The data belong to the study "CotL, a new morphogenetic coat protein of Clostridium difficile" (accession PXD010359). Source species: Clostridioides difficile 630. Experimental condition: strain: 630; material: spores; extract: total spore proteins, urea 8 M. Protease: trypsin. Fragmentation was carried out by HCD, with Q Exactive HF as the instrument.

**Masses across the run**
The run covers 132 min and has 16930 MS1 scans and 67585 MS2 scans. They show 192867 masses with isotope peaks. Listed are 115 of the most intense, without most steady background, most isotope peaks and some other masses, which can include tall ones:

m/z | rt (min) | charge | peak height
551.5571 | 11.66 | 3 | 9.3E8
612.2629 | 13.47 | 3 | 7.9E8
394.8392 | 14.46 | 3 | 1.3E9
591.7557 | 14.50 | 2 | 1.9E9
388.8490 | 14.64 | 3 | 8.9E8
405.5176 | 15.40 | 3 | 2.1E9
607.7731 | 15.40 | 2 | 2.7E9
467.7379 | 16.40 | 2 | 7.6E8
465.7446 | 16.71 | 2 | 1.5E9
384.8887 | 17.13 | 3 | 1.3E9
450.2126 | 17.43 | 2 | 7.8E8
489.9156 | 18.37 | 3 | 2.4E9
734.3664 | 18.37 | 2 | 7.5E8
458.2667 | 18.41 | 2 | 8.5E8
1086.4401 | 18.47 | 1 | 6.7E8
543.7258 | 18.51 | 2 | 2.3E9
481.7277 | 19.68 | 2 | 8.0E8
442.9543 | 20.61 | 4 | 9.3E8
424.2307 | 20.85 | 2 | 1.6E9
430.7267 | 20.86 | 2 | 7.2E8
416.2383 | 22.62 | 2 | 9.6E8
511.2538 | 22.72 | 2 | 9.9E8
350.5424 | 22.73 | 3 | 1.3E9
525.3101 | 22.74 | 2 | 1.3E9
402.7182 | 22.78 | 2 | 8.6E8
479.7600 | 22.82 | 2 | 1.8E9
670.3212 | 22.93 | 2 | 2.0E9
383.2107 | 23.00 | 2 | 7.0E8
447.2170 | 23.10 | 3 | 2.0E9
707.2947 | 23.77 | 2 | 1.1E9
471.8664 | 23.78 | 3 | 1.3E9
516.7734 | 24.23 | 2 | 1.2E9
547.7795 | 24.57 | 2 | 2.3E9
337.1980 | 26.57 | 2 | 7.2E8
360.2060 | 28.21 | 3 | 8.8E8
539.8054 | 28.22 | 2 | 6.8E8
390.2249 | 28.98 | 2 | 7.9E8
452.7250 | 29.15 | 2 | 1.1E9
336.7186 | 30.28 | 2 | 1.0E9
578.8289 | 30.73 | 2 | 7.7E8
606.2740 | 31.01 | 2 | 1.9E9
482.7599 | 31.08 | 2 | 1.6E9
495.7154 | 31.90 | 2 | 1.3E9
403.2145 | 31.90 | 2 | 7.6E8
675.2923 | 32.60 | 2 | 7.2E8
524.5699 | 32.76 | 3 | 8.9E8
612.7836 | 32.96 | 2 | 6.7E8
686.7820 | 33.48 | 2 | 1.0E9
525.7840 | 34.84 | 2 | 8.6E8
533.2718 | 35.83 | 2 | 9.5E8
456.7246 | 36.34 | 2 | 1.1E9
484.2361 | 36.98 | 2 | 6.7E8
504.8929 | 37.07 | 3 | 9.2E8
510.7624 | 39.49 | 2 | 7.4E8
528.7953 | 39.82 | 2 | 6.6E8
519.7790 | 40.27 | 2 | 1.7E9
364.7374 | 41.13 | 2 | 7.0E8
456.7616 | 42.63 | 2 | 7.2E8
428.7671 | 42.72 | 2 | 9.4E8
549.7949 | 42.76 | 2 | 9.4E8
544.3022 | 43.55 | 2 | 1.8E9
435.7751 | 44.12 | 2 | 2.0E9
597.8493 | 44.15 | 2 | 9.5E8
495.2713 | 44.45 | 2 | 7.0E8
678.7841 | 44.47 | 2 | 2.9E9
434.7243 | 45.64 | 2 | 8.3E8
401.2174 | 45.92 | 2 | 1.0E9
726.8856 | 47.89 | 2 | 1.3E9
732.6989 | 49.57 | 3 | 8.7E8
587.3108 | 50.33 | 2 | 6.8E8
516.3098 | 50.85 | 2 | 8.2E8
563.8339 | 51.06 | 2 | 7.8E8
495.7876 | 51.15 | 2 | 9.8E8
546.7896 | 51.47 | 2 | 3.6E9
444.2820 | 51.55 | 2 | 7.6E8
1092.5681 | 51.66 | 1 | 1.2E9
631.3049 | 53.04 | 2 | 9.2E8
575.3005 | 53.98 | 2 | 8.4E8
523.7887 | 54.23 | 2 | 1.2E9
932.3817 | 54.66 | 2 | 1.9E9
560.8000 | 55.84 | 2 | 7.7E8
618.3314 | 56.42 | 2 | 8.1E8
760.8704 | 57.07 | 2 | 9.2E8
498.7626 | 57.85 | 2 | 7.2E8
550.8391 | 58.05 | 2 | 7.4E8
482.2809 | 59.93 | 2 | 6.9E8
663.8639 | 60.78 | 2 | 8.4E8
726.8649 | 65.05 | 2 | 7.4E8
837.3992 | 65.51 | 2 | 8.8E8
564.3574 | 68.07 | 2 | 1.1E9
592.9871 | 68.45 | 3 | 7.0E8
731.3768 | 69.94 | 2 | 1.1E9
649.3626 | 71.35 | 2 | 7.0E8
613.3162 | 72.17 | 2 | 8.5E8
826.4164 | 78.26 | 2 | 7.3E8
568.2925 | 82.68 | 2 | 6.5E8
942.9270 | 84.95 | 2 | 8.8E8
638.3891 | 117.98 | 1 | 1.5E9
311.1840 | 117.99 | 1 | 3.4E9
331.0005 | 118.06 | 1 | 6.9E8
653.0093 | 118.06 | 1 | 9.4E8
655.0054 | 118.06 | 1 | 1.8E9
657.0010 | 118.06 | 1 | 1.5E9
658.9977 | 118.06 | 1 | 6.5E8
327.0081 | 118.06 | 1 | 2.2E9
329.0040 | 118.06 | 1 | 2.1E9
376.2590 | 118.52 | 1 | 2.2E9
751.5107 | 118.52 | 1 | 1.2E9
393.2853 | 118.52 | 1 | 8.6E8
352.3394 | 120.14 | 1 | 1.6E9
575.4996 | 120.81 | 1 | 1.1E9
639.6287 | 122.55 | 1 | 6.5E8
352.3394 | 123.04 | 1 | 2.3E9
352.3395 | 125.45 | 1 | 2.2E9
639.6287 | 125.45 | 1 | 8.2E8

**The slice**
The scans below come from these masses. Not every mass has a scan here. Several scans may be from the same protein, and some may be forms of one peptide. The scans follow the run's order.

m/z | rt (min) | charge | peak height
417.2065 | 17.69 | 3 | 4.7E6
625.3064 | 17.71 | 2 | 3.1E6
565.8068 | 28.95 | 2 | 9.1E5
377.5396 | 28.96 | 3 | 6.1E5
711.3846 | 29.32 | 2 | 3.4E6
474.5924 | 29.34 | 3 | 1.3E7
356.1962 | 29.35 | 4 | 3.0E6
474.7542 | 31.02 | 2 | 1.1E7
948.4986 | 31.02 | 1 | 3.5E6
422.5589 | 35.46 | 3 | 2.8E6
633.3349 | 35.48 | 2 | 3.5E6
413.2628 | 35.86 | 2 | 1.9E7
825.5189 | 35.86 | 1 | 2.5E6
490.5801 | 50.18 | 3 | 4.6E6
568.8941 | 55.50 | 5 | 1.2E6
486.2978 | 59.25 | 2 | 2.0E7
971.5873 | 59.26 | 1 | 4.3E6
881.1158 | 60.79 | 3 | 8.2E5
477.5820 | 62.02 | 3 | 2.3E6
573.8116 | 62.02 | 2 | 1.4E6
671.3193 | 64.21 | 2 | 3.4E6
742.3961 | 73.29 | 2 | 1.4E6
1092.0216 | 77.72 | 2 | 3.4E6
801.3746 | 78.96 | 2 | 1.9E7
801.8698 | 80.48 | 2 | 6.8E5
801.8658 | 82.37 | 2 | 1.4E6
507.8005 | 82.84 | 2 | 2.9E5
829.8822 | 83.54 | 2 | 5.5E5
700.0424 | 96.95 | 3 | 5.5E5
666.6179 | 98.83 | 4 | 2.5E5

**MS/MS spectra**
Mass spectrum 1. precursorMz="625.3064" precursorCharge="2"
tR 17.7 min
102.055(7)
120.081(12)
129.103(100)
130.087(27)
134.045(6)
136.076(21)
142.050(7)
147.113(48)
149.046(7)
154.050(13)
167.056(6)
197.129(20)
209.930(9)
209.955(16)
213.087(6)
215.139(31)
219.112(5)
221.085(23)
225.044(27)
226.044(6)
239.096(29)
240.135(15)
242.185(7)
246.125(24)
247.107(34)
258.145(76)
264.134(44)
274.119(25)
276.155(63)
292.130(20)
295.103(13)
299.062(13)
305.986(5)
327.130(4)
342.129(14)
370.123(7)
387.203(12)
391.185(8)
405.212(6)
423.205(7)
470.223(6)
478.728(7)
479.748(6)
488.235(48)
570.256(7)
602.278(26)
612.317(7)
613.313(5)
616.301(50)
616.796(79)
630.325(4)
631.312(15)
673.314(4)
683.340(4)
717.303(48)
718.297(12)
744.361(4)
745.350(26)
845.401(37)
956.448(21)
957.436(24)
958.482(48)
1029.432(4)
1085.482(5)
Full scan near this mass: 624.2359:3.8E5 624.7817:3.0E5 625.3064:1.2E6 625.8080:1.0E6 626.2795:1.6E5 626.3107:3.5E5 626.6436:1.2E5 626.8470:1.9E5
Assignment: QYLKDNPDEK (confidence 99%)
From: Copper amine oxidase domain-containing protein (CD630_05430, Q188Y8)
Matched peaks:
102.055: immonium E
129.103: y1-18
130.087: y1-17
136.076: immonium Y
147.113: y1
213.087: int(PD)
242.185: int(LK)
258.145: y2-18
264.134: a2
274.119: b2-18
276.155: y2
292.130: b2
327.130: int(DNP)
342.129: int(PDE)
387.203: b3-18
391.185: y3
405.212: b3
423.205: y7^2
470.223: y4-18
478.728: b8-18^2
479.748: y8^2
488.235: y4
602.278: y5
616.301: precursor-18^2
616.796: precursor-17^2
630.325: b5-18
631.312: b5-17
717.303: y6
744.361: b6-18
745.350: b6-17
845.401: y7
956.448: b8-18
957.436: b8-17
958.482: y8
1085.482: b9-18

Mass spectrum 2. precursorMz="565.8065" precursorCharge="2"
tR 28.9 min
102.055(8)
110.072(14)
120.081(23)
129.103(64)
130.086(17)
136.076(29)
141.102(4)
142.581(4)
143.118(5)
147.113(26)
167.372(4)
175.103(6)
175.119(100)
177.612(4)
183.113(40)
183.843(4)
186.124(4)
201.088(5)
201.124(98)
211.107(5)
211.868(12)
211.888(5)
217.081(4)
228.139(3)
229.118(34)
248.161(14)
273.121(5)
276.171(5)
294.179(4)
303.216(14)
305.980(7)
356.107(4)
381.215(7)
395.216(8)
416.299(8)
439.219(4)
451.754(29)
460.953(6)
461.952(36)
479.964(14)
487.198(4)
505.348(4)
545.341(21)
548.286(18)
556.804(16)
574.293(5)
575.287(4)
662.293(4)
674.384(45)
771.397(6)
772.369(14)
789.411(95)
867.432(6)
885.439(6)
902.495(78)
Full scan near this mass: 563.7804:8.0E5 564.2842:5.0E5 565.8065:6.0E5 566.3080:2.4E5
Assignment: EVIDEEIKR (confidence 99%)
From: Copper amine oxidase domain-containing protein (CD630_05430, Q188Y8)
Matched peaks:
102.055: a1
175.119: y1
201.124: a2
211.107: b2-18
229.118: b2
303.216: y2
416.299: y3
439.219: b4-18
451.754: y7^2
545.341: y4
556.804: precursor-18^2
674.384: y5
771.397: y6-18
789.411: y6
902.495: y7

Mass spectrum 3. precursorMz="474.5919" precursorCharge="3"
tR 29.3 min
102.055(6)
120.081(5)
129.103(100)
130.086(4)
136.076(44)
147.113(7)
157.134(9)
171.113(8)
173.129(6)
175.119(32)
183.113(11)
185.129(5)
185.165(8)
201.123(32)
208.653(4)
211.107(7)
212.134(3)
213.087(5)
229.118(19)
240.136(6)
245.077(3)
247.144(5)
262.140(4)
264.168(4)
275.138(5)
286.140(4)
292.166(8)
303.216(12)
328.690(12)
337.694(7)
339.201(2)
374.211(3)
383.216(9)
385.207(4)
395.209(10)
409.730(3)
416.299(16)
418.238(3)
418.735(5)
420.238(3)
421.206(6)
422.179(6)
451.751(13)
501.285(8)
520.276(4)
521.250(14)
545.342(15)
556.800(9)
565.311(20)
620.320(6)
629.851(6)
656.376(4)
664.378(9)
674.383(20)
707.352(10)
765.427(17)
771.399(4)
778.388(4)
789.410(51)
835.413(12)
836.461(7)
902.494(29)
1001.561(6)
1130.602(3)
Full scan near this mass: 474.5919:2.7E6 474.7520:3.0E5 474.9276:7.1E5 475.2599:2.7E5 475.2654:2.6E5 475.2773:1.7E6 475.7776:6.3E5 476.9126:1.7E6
Relative to scan 2, this peptide measures about 291.16 Da heavier. Shared peaks include that scan's y1, y2, y3, y4, y5, y6, y7 and y7^2. Shifted by that mass: that scan's b2 to 520.276 (b4 here).
Assignment: YKEVIDEEIKR (confidence 99%)
From: Copper amine oxidase domain-containing protein (CD630_05430, Q188Y8)
Matched peaks:
102.055: immonium E
136.076: immonium Y
175.119: y1
201.123: int(EV-28)
208.653: y3^2
211.107: b3^2
229.118: int(EV)
245.077: int(DE)
264.168: a2
275.138: b2-17
292.166: b2
303.216: y2
328.690: y5-18^2
337.694: y5^2
395.209: y6^2
416.299: y3
420.238: y10^3
421.206: b3
451.751: y7^2
501.285: y8^2
520.276: b4
545.342: y4
556.800: y9-18^2
629.851: y10^2
656.376: y5-18
674.383: y5
771.399: y6-18
789.410: y6
902.494: y7
1001.561: y8
1130.602: y9
Probably co-isolated: LATVFKDR (2+), giving b2 185.129, y3 418.238, y4 565.311, y5 664.378, y6 765.427, y7 836.461

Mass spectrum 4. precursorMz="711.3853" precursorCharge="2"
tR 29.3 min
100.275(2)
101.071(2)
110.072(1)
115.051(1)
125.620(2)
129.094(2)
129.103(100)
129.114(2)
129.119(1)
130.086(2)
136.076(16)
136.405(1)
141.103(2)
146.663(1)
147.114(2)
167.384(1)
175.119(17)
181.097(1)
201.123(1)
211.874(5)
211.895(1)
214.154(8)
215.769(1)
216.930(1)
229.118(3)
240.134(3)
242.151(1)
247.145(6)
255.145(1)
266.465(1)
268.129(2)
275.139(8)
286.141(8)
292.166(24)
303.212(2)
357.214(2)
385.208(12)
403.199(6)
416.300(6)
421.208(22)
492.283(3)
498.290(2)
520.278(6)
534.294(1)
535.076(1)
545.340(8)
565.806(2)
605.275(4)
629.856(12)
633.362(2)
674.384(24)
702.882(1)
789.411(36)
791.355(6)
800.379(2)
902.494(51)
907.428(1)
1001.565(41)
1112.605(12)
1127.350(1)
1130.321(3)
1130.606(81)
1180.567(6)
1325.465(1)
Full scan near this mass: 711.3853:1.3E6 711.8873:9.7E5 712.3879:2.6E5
Same neutral mass as scan 3, in a different charge state and at about the same time. Shared peaks include scan 3's y3, y4, y5, y6, y7, y8, y9 and y10^2.
Assignment: YKEVIDEEIKR (confidence 99%)
From: Copper amine oxidase domain-containing protein (CD630_05430, Q188Y8)
Matched peaks:
129.114: immonium R
136.076: immonium Y
175.119: y1
201.123: int(EV-28)
229.118: int(EV)
275.139: b2-17
292.166: b2
303.212: y2
357.214: int(KEV)
403.199: b3-18
416.300: y3
421.208: b3
492.283: y8-18^2
520.278: b4
545.340: y4
565.806: y9^2
629.856: y10^2
633.362: b5
674.384: y5
789.411: y6
902.494: y7
1001.565: y8
1112.605: y9-18
1130.606: y9

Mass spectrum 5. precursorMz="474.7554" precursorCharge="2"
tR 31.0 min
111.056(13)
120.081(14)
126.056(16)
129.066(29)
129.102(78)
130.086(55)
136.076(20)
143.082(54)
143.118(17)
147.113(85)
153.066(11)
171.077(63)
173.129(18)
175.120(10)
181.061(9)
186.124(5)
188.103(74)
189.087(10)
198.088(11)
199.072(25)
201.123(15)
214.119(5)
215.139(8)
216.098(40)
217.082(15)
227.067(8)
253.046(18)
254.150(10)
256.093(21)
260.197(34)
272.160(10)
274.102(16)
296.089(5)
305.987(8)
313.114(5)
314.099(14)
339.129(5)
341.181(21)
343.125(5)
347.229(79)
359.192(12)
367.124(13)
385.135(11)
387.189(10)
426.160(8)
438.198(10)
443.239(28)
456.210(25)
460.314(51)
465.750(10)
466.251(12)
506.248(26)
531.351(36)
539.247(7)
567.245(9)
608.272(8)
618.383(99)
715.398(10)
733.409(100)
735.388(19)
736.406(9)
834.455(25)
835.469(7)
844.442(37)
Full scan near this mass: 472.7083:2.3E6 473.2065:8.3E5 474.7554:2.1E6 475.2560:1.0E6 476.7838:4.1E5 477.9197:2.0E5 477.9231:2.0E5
Assignment: NTDSALSIK (confidence 99%)
From: Copper amine oxidase domain-containing protein (CD630_05430, Q188Y8)
Matched peaks:
129.102: y1-18
130.086: y1-17
147.113: y1
173.129: int(LS-28)
188.103: a2
189.087: int(TD-28)
198.088: b2-18
199.072: b2-17
201.123: int(LS)
216.098: b2
217.082: int(TD)
254.150: int(SAL-18)
256.093: int(DSA-18)
260.197: y2
272.160: int(SAL)
274.102: int(DSA)
313.114: b3-18
314.099: b3-17
347.229: y3
359.192: int(SALS)
387.189: int(DSAL)
460.314: y4
465.750: precursor-18^2
531.351: y5
618.383: y6
715.398: y7-18
733.409: y7
834.455: y8

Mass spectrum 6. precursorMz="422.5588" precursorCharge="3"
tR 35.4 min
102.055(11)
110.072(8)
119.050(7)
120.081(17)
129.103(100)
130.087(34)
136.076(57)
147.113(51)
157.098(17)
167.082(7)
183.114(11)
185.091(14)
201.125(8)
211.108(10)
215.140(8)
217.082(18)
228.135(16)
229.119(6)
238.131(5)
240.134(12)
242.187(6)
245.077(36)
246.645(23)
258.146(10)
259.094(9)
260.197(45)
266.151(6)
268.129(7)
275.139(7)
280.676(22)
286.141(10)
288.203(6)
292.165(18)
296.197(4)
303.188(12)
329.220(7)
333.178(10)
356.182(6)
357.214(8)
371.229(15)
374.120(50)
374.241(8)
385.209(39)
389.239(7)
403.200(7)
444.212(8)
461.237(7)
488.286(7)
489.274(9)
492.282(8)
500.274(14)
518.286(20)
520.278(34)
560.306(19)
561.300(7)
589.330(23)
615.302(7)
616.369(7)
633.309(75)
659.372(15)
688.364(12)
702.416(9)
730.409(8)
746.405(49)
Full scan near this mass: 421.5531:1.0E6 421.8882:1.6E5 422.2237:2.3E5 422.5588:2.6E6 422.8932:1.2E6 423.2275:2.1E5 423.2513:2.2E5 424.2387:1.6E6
Relative to scan 3, the neutral mass is about 156.10 Da lighter. The peaks in common include that scan's b2, b3^2 and b4. Shifted by that mass: that scan's y2 to 147.113 (y1 here), y3 to 260.197 (y2 here), y4 to 389.239 (y3 here), y5 to 518.286 (y4 here), y6 to 633.309 (y5 here).
Assignment: YKEVIDEEIK (confidence 99%)
From: Copper amine oxidase domain-containing protein (CD630_05430, Q188Y8)
Matched peaks:
102.055: immonium E
129.103: y1-18
130.087: y1-17
136.076: immonium Y
147.113: y1
211.108: b3^2
242.187: y2-18
260.197: y2
275.139: b2-17
292.165: b2
357.214: int(KEV)
371.229: y3-18
374.120: int(DEE)
389.239: y3
403.200: b3-18
492.282: a4
500.274: y4-18
518.286: y4
520.278: b4
615.302: y5-18
633.309: y5

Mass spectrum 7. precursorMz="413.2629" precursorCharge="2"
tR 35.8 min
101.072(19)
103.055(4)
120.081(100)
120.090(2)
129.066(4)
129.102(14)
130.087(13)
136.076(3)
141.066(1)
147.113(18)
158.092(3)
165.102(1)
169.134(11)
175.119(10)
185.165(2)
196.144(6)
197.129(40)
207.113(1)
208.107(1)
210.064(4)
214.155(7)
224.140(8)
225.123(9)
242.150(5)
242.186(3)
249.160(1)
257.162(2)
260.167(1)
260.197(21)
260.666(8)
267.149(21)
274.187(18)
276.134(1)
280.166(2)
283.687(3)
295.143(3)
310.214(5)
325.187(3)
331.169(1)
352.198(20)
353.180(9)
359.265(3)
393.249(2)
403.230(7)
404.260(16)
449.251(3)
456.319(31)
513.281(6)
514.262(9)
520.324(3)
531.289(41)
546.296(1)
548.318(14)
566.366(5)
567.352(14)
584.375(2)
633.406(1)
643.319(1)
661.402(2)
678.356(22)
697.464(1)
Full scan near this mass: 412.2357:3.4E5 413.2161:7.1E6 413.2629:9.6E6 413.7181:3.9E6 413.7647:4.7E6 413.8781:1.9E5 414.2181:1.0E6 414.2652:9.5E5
Assignment: QLQPVIK (confidence 99%)
From: Dipicolinate synthase subunit B (spoVFB, Q184F7)
Matched peaks:
101.072: a1
129.102: y1-18
130.087: y1-17
147.113: y1
214.155: a2
224.140: b2-18
225.123: b2-17
242.150: b2
242.186: y2-18
260.197: y2
310.214: int(PVI)
325.187: int(QPV)
352.198: b3-18
353.180: b3-17
359.265: y3
404.260: precursor-18^2
449.251: b4-18
456.319: y4
548.318: b5-18
567.352: y5-17
584.375: y5
661.402: b6-18
697.464: y6

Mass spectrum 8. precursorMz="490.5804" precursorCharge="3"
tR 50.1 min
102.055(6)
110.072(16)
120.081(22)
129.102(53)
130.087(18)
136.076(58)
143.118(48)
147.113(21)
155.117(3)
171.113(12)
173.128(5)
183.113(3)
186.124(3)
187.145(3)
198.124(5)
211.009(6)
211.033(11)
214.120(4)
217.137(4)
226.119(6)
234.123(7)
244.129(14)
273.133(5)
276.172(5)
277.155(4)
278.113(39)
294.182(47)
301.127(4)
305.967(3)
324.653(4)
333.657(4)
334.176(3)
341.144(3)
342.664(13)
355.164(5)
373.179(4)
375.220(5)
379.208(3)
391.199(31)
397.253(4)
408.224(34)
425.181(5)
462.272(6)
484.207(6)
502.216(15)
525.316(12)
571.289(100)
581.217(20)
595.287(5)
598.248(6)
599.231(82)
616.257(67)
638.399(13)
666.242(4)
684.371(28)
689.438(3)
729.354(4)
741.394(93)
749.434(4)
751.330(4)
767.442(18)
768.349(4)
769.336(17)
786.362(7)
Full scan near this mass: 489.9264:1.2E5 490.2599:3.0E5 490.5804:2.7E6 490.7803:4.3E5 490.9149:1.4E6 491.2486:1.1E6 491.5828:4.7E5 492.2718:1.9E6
Assignment: KDEENIGIYNFK (confidence 99%)
From: Copper amine oxidase domain-containing protein (CD630_05430, Q188Y8)
Matched peaks:
102.055: immonium E
120.081: immonium F
129.102: y1-18
130.087: y1-17
136.076: immonium Y
143.118: int(IG-28)
147.113: y1
171.113: int(IG)
226.119: b2-18
244.129: b2
276.172: y2-18
277.155: y2-17
278.113: int(YN)
294.182: y2
334.176: y5-17^2
355.164: b3-18
391.199: y3-17
408.224: y3
425.181: int(YNF)
484.207: b4-18
502.216: b4
571.289: y4
598.248: b5-18
599.231: b5-17
616.257: b5
684.371: y5
741.394: y6
768.349: b7-18
769.336: b7-17
786.362: b7

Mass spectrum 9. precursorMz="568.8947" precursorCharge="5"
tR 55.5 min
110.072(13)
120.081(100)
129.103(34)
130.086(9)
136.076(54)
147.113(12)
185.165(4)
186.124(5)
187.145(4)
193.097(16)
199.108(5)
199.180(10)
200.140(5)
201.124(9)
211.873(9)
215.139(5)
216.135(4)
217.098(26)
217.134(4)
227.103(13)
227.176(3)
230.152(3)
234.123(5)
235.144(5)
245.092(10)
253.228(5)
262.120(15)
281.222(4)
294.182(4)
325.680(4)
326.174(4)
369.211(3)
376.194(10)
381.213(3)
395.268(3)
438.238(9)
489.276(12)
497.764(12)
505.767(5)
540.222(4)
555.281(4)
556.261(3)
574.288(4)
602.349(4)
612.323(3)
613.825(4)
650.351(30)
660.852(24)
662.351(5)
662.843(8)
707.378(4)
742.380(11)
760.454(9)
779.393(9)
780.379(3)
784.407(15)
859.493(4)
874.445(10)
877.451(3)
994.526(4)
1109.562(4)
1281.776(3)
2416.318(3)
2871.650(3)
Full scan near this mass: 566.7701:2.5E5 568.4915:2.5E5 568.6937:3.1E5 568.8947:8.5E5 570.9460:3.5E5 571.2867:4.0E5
Assignment: no reliable match

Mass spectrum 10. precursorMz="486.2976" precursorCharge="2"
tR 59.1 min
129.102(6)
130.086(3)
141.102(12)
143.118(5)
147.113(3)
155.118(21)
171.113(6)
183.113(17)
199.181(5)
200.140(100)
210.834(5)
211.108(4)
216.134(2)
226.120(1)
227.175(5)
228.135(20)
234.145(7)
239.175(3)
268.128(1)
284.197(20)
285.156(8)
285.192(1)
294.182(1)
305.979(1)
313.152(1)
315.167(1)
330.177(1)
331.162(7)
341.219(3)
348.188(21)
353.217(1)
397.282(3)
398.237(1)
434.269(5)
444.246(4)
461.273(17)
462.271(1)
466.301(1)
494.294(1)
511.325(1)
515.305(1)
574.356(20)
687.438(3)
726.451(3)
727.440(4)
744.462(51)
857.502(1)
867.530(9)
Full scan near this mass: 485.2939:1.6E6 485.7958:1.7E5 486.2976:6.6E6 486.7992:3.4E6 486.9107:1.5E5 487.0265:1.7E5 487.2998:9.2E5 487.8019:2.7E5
Assignment: NIGILLNSK (confidence 99%)
From: Dipicolinate synthase subunit B (spoVFB, Q184F7)
Matched peaks:
129.102: y1-18
130.086: y1-17
143.118: int(IG-28)
147.113: y1
171.113: int(IG)
199.181: int(IL-28)
200.140: a2
211.108: b2-17
216.134: y2-18
227.175: int(IL)
228.135: b2
234.145: y2
268.128: b3-17
284.197: int(IGI)
285.156: b3
315.167: int(LNS)
330.177: y3-18
331.162: y3-17
341.219: int(LLN)
348.188: y3
397.282: int(IGIL)
398.237: b4
444.246: y4-17
461.273: y4
494.294: b5-17
511.325: b5
574.356: y5
687.438: y6
726.451: y7-18
727.440: y7-17
744.462: y7

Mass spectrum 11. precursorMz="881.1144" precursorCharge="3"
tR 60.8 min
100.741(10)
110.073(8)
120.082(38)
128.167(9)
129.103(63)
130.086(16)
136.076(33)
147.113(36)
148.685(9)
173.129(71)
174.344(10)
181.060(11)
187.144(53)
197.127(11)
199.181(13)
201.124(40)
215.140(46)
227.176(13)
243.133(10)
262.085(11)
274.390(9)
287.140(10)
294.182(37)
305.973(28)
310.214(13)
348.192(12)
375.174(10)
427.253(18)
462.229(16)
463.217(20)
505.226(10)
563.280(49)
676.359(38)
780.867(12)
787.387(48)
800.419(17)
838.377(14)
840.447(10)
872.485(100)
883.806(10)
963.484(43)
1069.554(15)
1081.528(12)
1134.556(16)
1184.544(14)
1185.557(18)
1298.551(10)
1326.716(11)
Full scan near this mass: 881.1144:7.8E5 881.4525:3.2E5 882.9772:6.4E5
Assignment: TIVKNDEYLESTINM[+15.9949]PVITNSNK selected as M+2 (confidence 70%); TIVKNDEYLESTIN[+0.9840]M[+15.9949]PVITNSNK selected as M+1 (confidence 15%)
A deamidated peptide is hard to tell from a heavier isotope of the unmodified one.
From: Copper amine oxidase domain-containing protein (CD630_05430, Q188Y8)
Matched peaks for the leading candidate:
129.103: y1-18
130.086: y1-17
136.076: immonium Y
147.113: y1
187.144: a2
197.127: b2-18
215.140: b2
243.133: int(LE)
262.085: int(NM[+15.9949])
310.214: int(PVI)
348.192: y3
375.174: int(INM[+15.9949])
462.229: y4
563.280: y5
676.359: y6
800.419: b7
872.485: y8
963.484: b8

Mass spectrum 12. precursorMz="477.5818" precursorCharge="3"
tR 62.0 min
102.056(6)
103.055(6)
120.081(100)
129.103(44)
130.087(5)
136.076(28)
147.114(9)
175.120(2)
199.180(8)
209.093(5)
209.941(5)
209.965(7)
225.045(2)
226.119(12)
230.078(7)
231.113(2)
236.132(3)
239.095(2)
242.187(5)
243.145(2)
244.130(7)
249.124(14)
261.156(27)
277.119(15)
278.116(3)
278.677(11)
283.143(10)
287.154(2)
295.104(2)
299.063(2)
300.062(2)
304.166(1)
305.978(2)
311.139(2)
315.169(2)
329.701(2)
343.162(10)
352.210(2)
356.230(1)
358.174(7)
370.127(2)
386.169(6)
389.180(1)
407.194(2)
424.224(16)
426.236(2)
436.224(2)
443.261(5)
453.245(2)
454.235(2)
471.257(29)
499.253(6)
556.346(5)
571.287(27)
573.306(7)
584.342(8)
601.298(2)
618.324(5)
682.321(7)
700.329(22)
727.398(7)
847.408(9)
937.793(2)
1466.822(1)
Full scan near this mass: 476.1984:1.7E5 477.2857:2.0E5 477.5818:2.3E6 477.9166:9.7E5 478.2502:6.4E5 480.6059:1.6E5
Assignment: IKNDIFEFYNK (confidence 99%)
From: Copper amine oxidase domain-containing protein (CD630_05430, Q188Y8)
Matched peaks:
102.056: immonium E
120.081: immonium F
129.103: y1-18
130.087: y1-17
136.076: immonium Y
147.114: y1
230.078: int(ND)
236.132: b4^2
242.187: b2
243.145: y2-18
244.130: y2-17
249.124: int(FE-28)
261.156: y2
277.119: int(FE)
278.116: int(YN)
283.143: int(FY-28)
311.139: int(FY)
343.162: int(NDI)
356.230: b3
358.174: int(KND)
407.194: y3-17
424.224: y3
443.261: a4
453.245: b4-18
454.235: b4-17
471.257: b4
556.346: a5
571.287: y4
584.342: b5
682.321: y5-18
700.329: y5
847.408: y6

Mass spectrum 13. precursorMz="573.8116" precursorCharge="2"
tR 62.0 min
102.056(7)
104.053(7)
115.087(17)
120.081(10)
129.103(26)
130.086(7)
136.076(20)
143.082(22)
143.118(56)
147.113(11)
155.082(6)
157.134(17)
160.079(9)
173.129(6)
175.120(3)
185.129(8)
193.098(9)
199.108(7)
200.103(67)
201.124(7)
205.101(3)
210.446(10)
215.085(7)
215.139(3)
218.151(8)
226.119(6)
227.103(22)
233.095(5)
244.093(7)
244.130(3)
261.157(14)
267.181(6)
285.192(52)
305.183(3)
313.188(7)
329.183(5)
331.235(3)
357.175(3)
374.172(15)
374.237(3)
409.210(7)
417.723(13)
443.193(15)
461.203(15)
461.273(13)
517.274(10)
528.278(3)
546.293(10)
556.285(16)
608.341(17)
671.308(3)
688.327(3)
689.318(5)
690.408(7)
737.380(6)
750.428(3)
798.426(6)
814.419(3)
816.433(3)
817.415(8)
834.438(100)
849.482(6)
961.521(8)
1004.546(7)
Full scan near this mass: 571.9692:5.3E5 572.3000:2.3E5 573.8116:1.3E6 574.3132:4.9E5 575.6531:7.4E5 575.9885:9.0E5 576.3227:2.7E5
Assignment: AAGIPEFSINK (confidence 99%)
From: Copper amine oxidase domain-containing protein (CD630_05430, Q188Y8)
Matched peaks:
102.056: immonium E
115.087: a2
120.081: immonium F
129.103: y1-18
130.086: y1-17
143.082: b2
147.113: y1
173.129: int(SI-28)
199.108: int(PE-28)
200.103: b3
201.124: int(SI)
227.103: int(PE)
244.130: y2-17
261.157: y2
285.192: a4
313.188: b4
374.172: int(PEF)
374.237: y3
409.210: y7-17^2
417.723: y7^2
461.203: int(PEFS)
461.273: y4
608.341: y5
688.327: int(PEFSIN)
737.380: y6
816.433: y7-18
817.415: y7-17
834.438: y7
1004.546: y9

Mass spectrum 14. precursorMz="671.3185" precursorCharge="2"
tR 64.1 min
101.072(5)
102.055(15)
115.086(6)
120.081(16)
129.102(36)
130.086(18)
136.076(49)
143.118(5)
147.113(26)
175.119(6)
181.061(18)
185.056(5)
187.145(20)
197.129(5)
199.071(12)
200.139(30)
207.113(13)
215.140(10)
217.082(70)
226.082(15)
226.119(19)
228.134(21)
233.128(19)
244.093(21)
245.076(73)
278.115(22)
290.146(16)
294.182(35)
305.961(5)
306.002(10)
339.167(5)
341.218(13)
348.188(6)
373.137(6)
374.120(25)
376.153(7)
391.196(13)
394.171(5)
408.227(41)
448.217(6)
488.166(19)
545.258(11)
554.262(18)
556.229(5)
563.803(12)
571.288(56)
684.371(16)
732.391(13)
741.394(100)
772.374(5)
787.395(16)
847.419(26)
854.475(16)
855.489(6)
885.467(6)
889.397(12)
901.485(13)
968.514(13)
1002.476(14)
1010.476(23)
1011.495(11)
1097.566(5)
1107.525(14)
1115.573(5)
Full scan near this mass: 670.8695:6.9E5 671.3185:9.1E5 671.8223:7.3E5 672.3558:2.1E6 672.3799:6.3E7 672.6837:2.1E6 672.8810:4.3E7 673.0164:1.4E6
Relative to scan 8, this peptide measures about 128.10 Da lighter. Shared peaks include scan 8's y1, y2, y3, y4, y5 and y6. Shifted by that mass: that scan's b4 to 374.120 (b3 here), b5 to 488.166 (b4 here).
Assignment: DEENIGIYNFK (confidence 99%)
From: Copper amine oxidase domain-containing protein (CD630_05430, Q188Y8)
Matched peaks:
102.055: immonium E
120.081: immonium F
129.102: y1-18
130.086: y1-17
136.076: immonium Y
147.113: y1
200.139: int(NI-28)
217.082: a2
226.082: int(EN-18)
228.134: int(NI)
244.093: int(EN)
245.076: b2
278.115: int(YN)
294.182: y2
373.137: int(EEN)
374.120: b3
391.196: y3-17
408.227: y3
448.217: int(GIYN)
488.166: b4
554.262: y4-17
571.288: y4
684.371: y5
741.394: y6
854.475: y7
968.514: y8
1097.566: y9

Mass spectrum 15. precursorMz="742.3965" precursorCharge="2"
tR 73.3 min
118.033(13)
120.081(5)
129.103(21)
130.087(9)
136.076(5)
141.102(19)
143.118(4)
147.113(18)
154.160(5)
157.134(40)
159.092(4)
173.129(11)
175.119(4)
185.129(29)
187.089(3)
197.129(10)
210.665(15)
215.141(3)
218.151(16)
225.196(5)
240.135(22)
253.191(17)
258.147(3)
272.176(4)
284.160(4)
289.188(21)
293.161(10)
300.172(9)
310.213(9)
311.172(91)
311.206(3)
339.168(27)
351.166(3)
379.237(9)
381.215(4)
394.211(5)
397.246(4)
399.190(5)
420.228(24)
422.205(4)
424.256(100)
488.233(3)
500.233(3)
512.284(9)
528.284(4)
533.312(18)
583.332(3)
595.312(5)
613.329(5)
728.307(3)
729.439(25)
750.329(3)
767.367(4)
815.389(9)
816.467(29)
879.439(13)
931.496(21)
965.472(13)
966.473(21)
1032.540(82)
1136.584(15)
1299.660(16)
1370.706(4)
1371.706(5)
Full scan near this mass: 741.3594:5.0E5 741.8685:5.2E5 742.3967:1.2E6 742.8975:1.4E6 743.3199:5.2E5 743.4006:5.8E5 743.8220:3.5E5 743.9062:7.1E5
Assignment: LAN[-17.0265]GITDSPVLMAAK (confidence 75%)
From: Dipicolinate synthase subunit B (spoVFB, Q184F7), if the peptide is right
Matched peaks:
129.103: y1-18
130.087: y1-17
147.113: y1
157.134: a2
185.129: b2
197.129: int(PV)
215.141: int(IT)
218.151: y2
284.160: int(SPV)
289.188: y3
310.213: int(PVL)
311.172: a4
339.168: b4
397.246: int(SPVL)
399.190: int(DSPV)
420.228: y4
533.312: y5
583.332: int(PVLMAA)
729.439: y7
816.467: y8
931.496: y9
1032.540: y10
1299.660: y13
1370.706: y14
1371.706: y14 iso1

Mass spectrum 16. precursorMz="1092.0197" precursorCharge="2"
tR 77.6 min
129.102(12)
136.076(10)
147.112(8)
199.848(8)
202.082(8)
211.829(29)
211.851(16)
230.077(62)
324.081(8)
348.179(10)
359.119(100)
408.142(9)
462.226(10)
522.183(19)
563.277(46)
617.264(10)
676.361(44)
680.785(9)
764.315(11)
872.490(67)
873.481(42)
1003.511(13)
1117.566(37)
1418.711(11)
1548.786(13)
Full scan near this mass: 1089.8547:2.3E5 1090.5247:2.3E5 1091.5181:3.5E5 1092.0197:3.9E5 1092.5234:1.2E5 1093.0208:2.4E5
Assignment: NDEYLESTINMPVITNSNK selected as M+1 (confidence 99%)
From: Copper amine oxidase domain-containing protein (CD630_05430, Q188Y8)
Matched peaks:
129.102: y1-18
136.076: immonium Y
147.112: y1
202.082: a2
230.077: b2
359.119: b3
408.142: int(DEY)
462.226: y4
522.183: b4
563.277: y5
617.264: b5-18
676.361: y6
764.315: b6
872.490: y8
1003.511: y9
1117.566: y10
1418.711: y13

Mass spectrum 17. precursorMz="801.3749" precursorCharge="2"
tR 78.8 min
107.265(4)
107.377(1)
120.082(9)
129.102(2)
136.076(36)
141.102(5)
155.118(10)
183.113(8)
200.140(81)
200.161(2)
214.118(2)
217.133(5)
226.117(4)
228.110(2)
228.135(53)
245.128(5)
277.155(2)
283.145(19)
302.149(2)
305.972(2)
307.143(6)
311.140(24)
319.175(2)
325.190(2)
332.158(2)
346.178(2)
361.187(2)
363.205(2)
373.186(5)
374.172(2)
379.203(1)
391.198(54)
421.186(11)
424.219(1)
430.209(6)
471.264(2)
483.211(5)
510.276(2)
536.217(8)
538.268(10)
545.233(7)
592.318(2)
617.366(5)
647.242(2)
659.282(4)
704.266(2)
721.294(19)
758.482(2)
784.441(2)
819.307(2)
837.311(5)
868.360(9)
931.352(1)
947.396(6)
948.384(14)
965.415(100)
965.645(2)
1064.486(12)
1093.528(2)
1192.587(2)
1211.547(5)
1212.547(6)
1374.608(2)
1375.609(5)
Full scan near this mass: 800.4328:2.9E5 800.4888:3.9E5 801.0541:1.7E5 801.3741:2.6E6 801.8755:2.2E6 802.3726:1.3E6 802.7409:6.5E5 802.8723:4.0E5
Assignment: NIYFVPFGQDNC[+57.0215]K (confidence 99%)
From: Dipicolinate synthase subunit B (spoVFB, Q184F7)
Matched peaks:
120.082: immonium F
129.102: y1-18
136.076: immonium Y
200.140: a2
217.133: int(PF-28)
228.135: b2
245.128: int(PF)
277.155: int(IY)
283.145: int(YF-28)
302.149: int(PFG)
307.143: y2
311.140: int(YF)
363.205: a3
373.186: b3-18
374.172: b3-17
391.198: b3
421.186: y3
430.209: int(PFGQ)
483.211: y8^2
536.217: y4
538.268: b4
545.233: int(PFGQD)
647.242: y5-17
659.282: int(PFGQDN)
704.266: y6-17
721.294: y6
868.360: y7
947.396: y8-18
948.384: y8-17
965.415: y8
1064.486: y9
1211.547: y10
1212.547: y10 iso1
1374.608: y11

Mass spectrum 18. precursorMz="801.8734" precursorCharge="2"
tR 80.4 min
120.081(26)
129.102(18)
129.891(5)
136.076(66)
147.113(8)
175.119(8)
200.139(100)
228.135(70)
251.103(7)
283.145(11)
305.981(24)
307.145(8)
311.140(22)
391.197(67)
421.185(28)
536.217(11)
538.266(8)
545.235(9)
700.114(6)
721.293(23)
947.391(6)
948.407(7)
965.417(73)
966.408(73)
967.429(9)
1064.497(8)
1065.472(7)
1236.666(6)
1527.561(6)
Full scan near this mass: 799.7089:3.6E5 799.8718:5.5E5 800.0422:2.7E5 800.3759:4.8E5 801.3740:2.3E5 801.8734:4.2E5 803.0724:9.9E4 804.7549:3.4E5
Assignment: NIYFVPFGQDNC[+57.0215]K selected as M+1 (confidence 99%)
From: Dipicolinate synthase subunit B (spoVFB, Q184F7)
Matched peaks:
120.081: immonium F
129.102: y1-18
136.076: immonium Y
147.113: y1
200.139: a2
228.135: b2
283.145: int(YF-28)
307.145: y2
311.140: int(YF)
391.197: b3
421.185: y3
536.217: y4
538.266: b4
545.235: int(PFGQD)
721.293: y6
947.391: y8-18
965.417: y8
1064.497: y9

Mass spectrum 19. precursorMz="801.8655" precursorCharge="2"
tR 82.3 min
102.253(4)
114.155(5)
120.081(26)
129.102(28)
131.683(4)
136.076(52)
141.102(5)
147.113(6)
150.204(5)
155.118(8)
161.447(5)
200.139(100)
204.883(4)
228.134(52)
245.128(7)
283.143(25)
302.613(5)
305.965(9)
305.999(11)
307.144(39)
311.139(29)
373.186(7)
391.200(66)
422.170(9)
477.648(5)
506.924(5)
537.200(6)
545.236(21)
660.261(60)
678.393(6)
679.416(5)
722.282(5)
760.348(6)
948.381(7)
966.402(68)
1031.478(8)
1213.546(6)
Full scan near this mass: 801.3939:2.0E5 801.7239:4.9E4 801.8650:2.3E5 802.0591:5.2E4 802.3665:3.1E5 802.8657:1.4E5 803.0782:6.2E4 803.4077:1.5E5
Compared with scan 17, this peptide measures about 0.98 Da heavier. Shared peaks include that scan's b2, b3 and y2. Moved by the same mass: that scan's y3 to 422.170, y4 to 537.200, y6 to 722.282, y8 to 966.402.
Assignment: NIYFVPFGQDN[+0.9840]C[+57.0215]K (confidence 99%)
From: Dipicolinate synthase subunit B (spoVFB, Q184F7)
Matched peaks:
120.081: immonium F
129.102: y1-18
136.076: immonium Y
147.113: y1
200.139: a2
228.134: b2
245.128: int(PF)
283.143: int(YF-28)
307.144: y2
311.139: int(YF)
373.186: b3-18
391.200: b3
422.170: y3
537.200: y4
545.236: int(PFGQD)
660.261: int(PFGQDN[+0.9840])
722.282: y6
948.381: y8-18
966.402: y8

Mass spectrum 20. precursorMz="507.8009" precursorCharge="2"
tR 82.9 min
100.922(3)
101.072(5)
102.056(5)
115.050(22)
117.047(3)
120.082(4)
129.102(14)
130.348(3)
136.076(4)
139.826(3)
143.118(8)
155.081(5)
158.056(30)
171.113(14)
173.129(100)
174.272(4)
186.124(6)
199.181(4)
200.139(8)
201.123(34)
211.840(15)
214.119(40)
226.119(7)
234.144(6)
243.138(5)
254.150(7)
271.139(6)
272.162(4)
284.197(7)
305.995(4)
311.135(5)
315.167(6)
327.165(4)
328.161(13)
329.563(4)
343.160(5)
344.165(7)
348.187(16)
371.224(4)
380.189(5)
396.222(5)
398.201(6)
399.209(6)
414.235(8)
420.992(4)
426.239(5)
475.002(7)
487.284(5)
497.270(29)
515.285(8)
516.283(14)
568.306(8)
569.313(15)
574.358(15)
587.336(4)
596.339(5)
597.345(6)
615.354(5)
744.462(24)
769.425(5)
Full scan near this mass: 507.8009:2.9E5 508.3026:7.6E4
Relative to scan 10, the neutral mass is about 43.01 Da heavier. Shared peaks include that scan's y2, y3, y5 and y7. Shifted by that mass: that scan's b2 to 271.139, b3 to 328.161.
Assignment: [+43.0058]-NIGILLNSK (confidence 90%)
From: Dipicolinate synthase subunit B (spoVFB, Q184F7)
Matched peaks:
129.102: y1-18
158.056: b1
234.144: y2
271.139: b2
311.135: b3-17
328.161: b3
348.187: y3
574.358: y5
744.462: y7

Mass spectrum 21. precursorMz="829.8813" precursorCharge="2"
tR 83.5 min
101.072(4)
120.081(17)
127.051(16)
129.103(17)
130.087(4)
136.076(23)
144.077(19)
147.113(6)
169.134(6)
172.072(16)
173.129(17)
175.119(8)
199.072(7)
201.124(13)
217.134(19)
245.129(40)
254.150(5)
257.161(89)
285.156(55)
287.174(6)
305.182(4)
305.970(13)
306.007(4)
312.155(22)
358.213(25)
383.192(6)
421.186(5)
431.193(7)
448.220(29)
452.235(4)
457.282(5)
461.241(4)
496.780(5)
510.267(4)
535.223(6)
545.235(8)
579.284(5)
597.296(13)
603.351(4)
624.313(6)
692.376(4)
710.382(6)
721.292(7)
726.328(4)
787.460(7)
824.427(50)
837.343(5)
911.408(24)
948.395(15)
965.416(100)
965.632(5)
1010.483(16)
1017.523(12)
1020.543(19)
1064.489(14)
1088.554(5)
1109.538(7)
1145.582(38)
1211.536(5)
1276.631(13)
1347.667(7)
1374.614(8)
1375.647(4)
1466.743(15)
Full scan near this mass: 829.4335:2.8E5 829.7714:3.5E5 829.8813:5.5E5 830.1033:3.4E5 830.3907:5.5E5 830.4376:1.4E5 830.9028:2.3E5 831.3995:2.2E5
Compared with scan 17, the neutral mass is about 57.01 Da heavier. Recurring here: that scan's y3, y6, y8, y9 and y11. Shifted by that mass: scan 17's b2 to 285.156, b3 to 448.220.
Assignment: [+57.0215]-NIYFVPFGQDNC[+57.0215]K (confidence 85%)
From: Dipicolinate synthase subunit B (spoVFB, Q184F7)
Matched peaks:
101.072: immonium Q
120.081: immonium F
129.103: y1-18
130.087: y1-17
136.076: immonium Y
144.077: a1
147.113: y1
172.072: b1
217.134: int(PF-28)
245.129: int(PF)
257.161: a2
285.156: b2
421.186: y3
431.193: b3-17
448.220: b3
545.235: int(PFGQD)
721.292: y6
948.395: y8-17
965.416: y8
1064.489: y9
1374.614: y11

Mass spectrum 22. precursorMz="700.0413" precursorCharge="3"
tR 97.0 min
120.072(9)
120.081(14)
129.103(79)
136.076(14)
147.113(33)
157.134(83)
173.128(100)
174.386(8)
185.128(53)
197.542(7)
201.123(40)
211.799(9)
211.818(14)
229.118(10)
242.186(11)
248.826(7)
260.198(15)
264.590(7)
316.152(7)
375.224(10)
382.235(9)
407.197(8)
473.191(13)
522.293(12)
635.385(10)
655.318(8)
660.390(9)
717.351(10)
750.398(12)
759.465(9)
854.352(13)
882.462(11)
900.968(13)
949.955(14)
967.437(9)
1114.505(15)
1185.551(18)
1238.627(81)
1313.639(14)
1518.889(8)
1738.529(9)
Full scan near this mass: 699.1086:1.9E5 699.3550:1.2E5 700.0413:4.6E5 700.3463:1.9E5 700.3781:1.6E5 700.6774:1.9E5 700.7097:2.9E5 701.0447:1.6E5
Assignment: ALISSM[+15.9949]LKPEYVDLFDLK (confidence 99%)
From: Copper amine oxidase domain-containing protein (CD630_05430, Q188Y8)
Matched peaks:
120.081: immonium F
129.103: y1-18
136.076: immonium Y
147.113: y1
157.134: a2
173.128: int(IS-28)
185.128: b2
201.123: int(IS)
229.118: int(DL)
242.186: y2-18
260.198: y2
375.224: y3
522.293: y4
717.351: int(PEYVDL)
750.398: y6
900.968: y15^2
1238.627: y10

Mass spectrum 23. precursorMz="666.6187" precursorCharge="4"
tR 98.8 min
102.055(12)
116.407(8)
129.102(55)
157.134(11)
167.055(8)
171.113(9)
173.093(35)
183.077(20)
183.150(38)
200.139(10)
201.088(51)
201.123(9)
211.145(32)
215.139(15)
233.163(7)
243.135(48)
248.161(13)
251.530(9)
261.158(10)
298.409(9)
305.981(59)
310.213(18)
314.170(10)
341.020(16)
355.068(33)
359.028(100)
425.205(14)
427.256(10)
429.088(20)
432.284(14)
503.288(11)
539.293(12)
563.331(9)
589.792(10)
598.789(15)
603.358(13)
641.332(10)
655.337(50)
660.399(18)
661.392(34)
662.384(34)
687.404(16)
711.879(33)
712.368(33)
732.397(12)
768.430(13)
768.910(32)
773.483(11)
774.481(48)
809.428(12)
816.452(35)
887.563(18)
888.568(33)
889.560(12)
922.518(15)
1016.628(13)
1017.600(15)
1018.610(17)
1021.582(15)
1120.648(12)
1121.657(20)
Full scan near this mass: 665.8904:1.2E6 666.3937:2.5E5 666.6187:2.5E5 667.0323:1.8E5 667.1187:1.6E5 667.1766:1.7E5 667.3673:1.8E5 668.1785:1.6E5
Assignment: AKPNSM[+15.9949]IAHTELIIPTIELALENK selected as M+1 (confidence 90%)
From: Dipicolinate synthase subunit B (spoVFB, Q184F7)
Matched peaks:
102.055: immonium E
129.102: y1-18
200.139: b2
243.135: y4-18^2
261.158: y2
503.288: y4
589.792: b11-18^2
598.789: b11^2
655.337: b12^2
687.404: y6
711.879: b13^2
768.430: b14^2
816.452: y7

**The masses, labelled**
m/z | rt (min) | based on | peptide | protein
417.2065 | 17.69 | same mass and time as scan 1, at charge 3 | QYLKDNPDEK | Copper amine oxidase domain-containing protein (Q188Y8)
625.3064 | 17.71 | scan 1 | QYLKDNPDEK | Copper amine oxidase domain-containing protein (Q188Y8)
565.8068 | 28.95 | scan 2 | EVIDEEIKR | Copper amine oxidase domain-containing protein (Q188Y8)
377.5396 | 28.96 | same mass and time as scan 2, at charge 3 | EVIDEEIKR | Copper amine oxidase domain-containing protein (Q188Y8)
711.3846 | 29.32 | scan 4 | YKEVIDEEIKR | Copper amine oxidase domain-containing protein (Q188Y8)
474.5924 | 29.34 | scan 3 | YKEVIDEEIKR | Copper amine oxidase domain-containing protein (Q188Y8)
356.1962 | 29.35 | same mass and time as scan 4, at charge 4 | YKEVIDEEIKR | Copper amine oxidase domain-containing protein (Q188Y8)
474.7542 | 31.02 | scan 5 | NTDSALSIK | Copper amine oxidase domain-containing protein (Q188Y8)
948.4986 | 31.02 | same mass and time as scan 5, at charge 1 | NTDSALSIK | Copper amine oxidase domain-containing protein (Q188Y8)
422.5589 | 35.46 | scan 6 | YKEVIDEEIK | Copper amine oxidase domain-containing protein (Q188Y8)
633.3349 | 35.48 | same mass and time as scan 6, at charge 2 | YKEVIDEEIK | Copper amine oxidase domain-containing protein (Q188Y8)
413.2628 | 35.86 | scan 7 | QLQPVIK | spoVFB
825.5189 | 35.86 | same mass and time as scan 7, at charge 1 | QLQPVIK | spoVFB
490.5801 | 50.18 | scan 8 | KDEENIGIYNFK | Copper amine oxidase domain-containing protein (Q188Y8)
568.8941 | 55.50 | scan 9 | unassigned | -
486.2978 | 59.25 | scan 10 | NIGILLNSK | spoVFB
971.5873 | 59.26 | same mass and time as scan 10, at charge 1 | NIGILLNSK | spoVFB
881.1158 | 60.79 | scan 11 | TIVKNDEYLESTINM[+15.9949]PVITNSNK selected as M+2 (uncertain) | Copper amine oxidase domain-containing protein (Q188Y8)
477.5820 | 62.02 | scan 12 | IKNDIFEFYNK | Copper amine oxidase domain-containing protein (Q188Y8)
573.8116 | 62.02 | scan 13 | AAGIPEFSINK | Copper amine oxidase domain-containing protein (Q188Y8)
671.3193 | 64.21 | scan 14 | DEENIGIYNFK | Copper amine oxidase domain-containing protein (Q188Y8)
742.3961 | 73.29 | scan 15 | LAN[-17.0265]GITDSPVLMAAK (uncertain) | spoVFB, if the peptide is right
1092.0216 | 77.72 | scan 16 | NDEYLESTINMPVITNSNK selected as M+1 | Copper amine oxidase domain-containing protein (Q188Y8)
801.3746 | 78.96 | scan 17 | NIYFVPFGQDNC[+57.0215]K | spoVFB
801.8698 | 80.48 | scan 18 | NIYFVPFGQDNC[+57.0215]K selected as M+1 | spoVFB
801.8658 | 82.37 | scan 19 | NIYFVPFGQDN[+0.9840]C[+57.0215]K | spoVFB
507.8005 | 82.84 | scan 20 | [+43.0058]-NIGILLNSK | spoVFB
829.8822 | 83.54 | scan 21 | [+57.0215]-NIYFVPFGQDNC[+57.0215]K | spoVFB
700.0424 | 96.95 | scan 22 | ALISSM[+15.9949]LKPEYVDLFDLK | Copper amine oxidase domain-containing protein (Q188Y8)
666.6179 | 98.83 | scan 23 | AKPNSM[+15.9949]IAHTELIIPTIELALENK selected as M+1 | spoVFB

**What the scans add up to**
- Scans 1, 2, 3, 4, 5, 6, 8, 11, 12, 13, 14, 16 and 22: 12 peptides of Copper amine oxidase domain-containing protein (CD630_05430, Q188Y8). These scans cover residues 81-103, 113-123, 130-139, 153-161, 202-212, 220-231 and 259-287 of its 287 residues.
- Scans 7, 10, 17, 18, 19, 20, 21 and 23: 4 peptides of Dipicolinate synthase subunit B (spoVFB, Q184F7). These scans cover residues 140-192 of its 196 residues. Scan 15 may belong here too.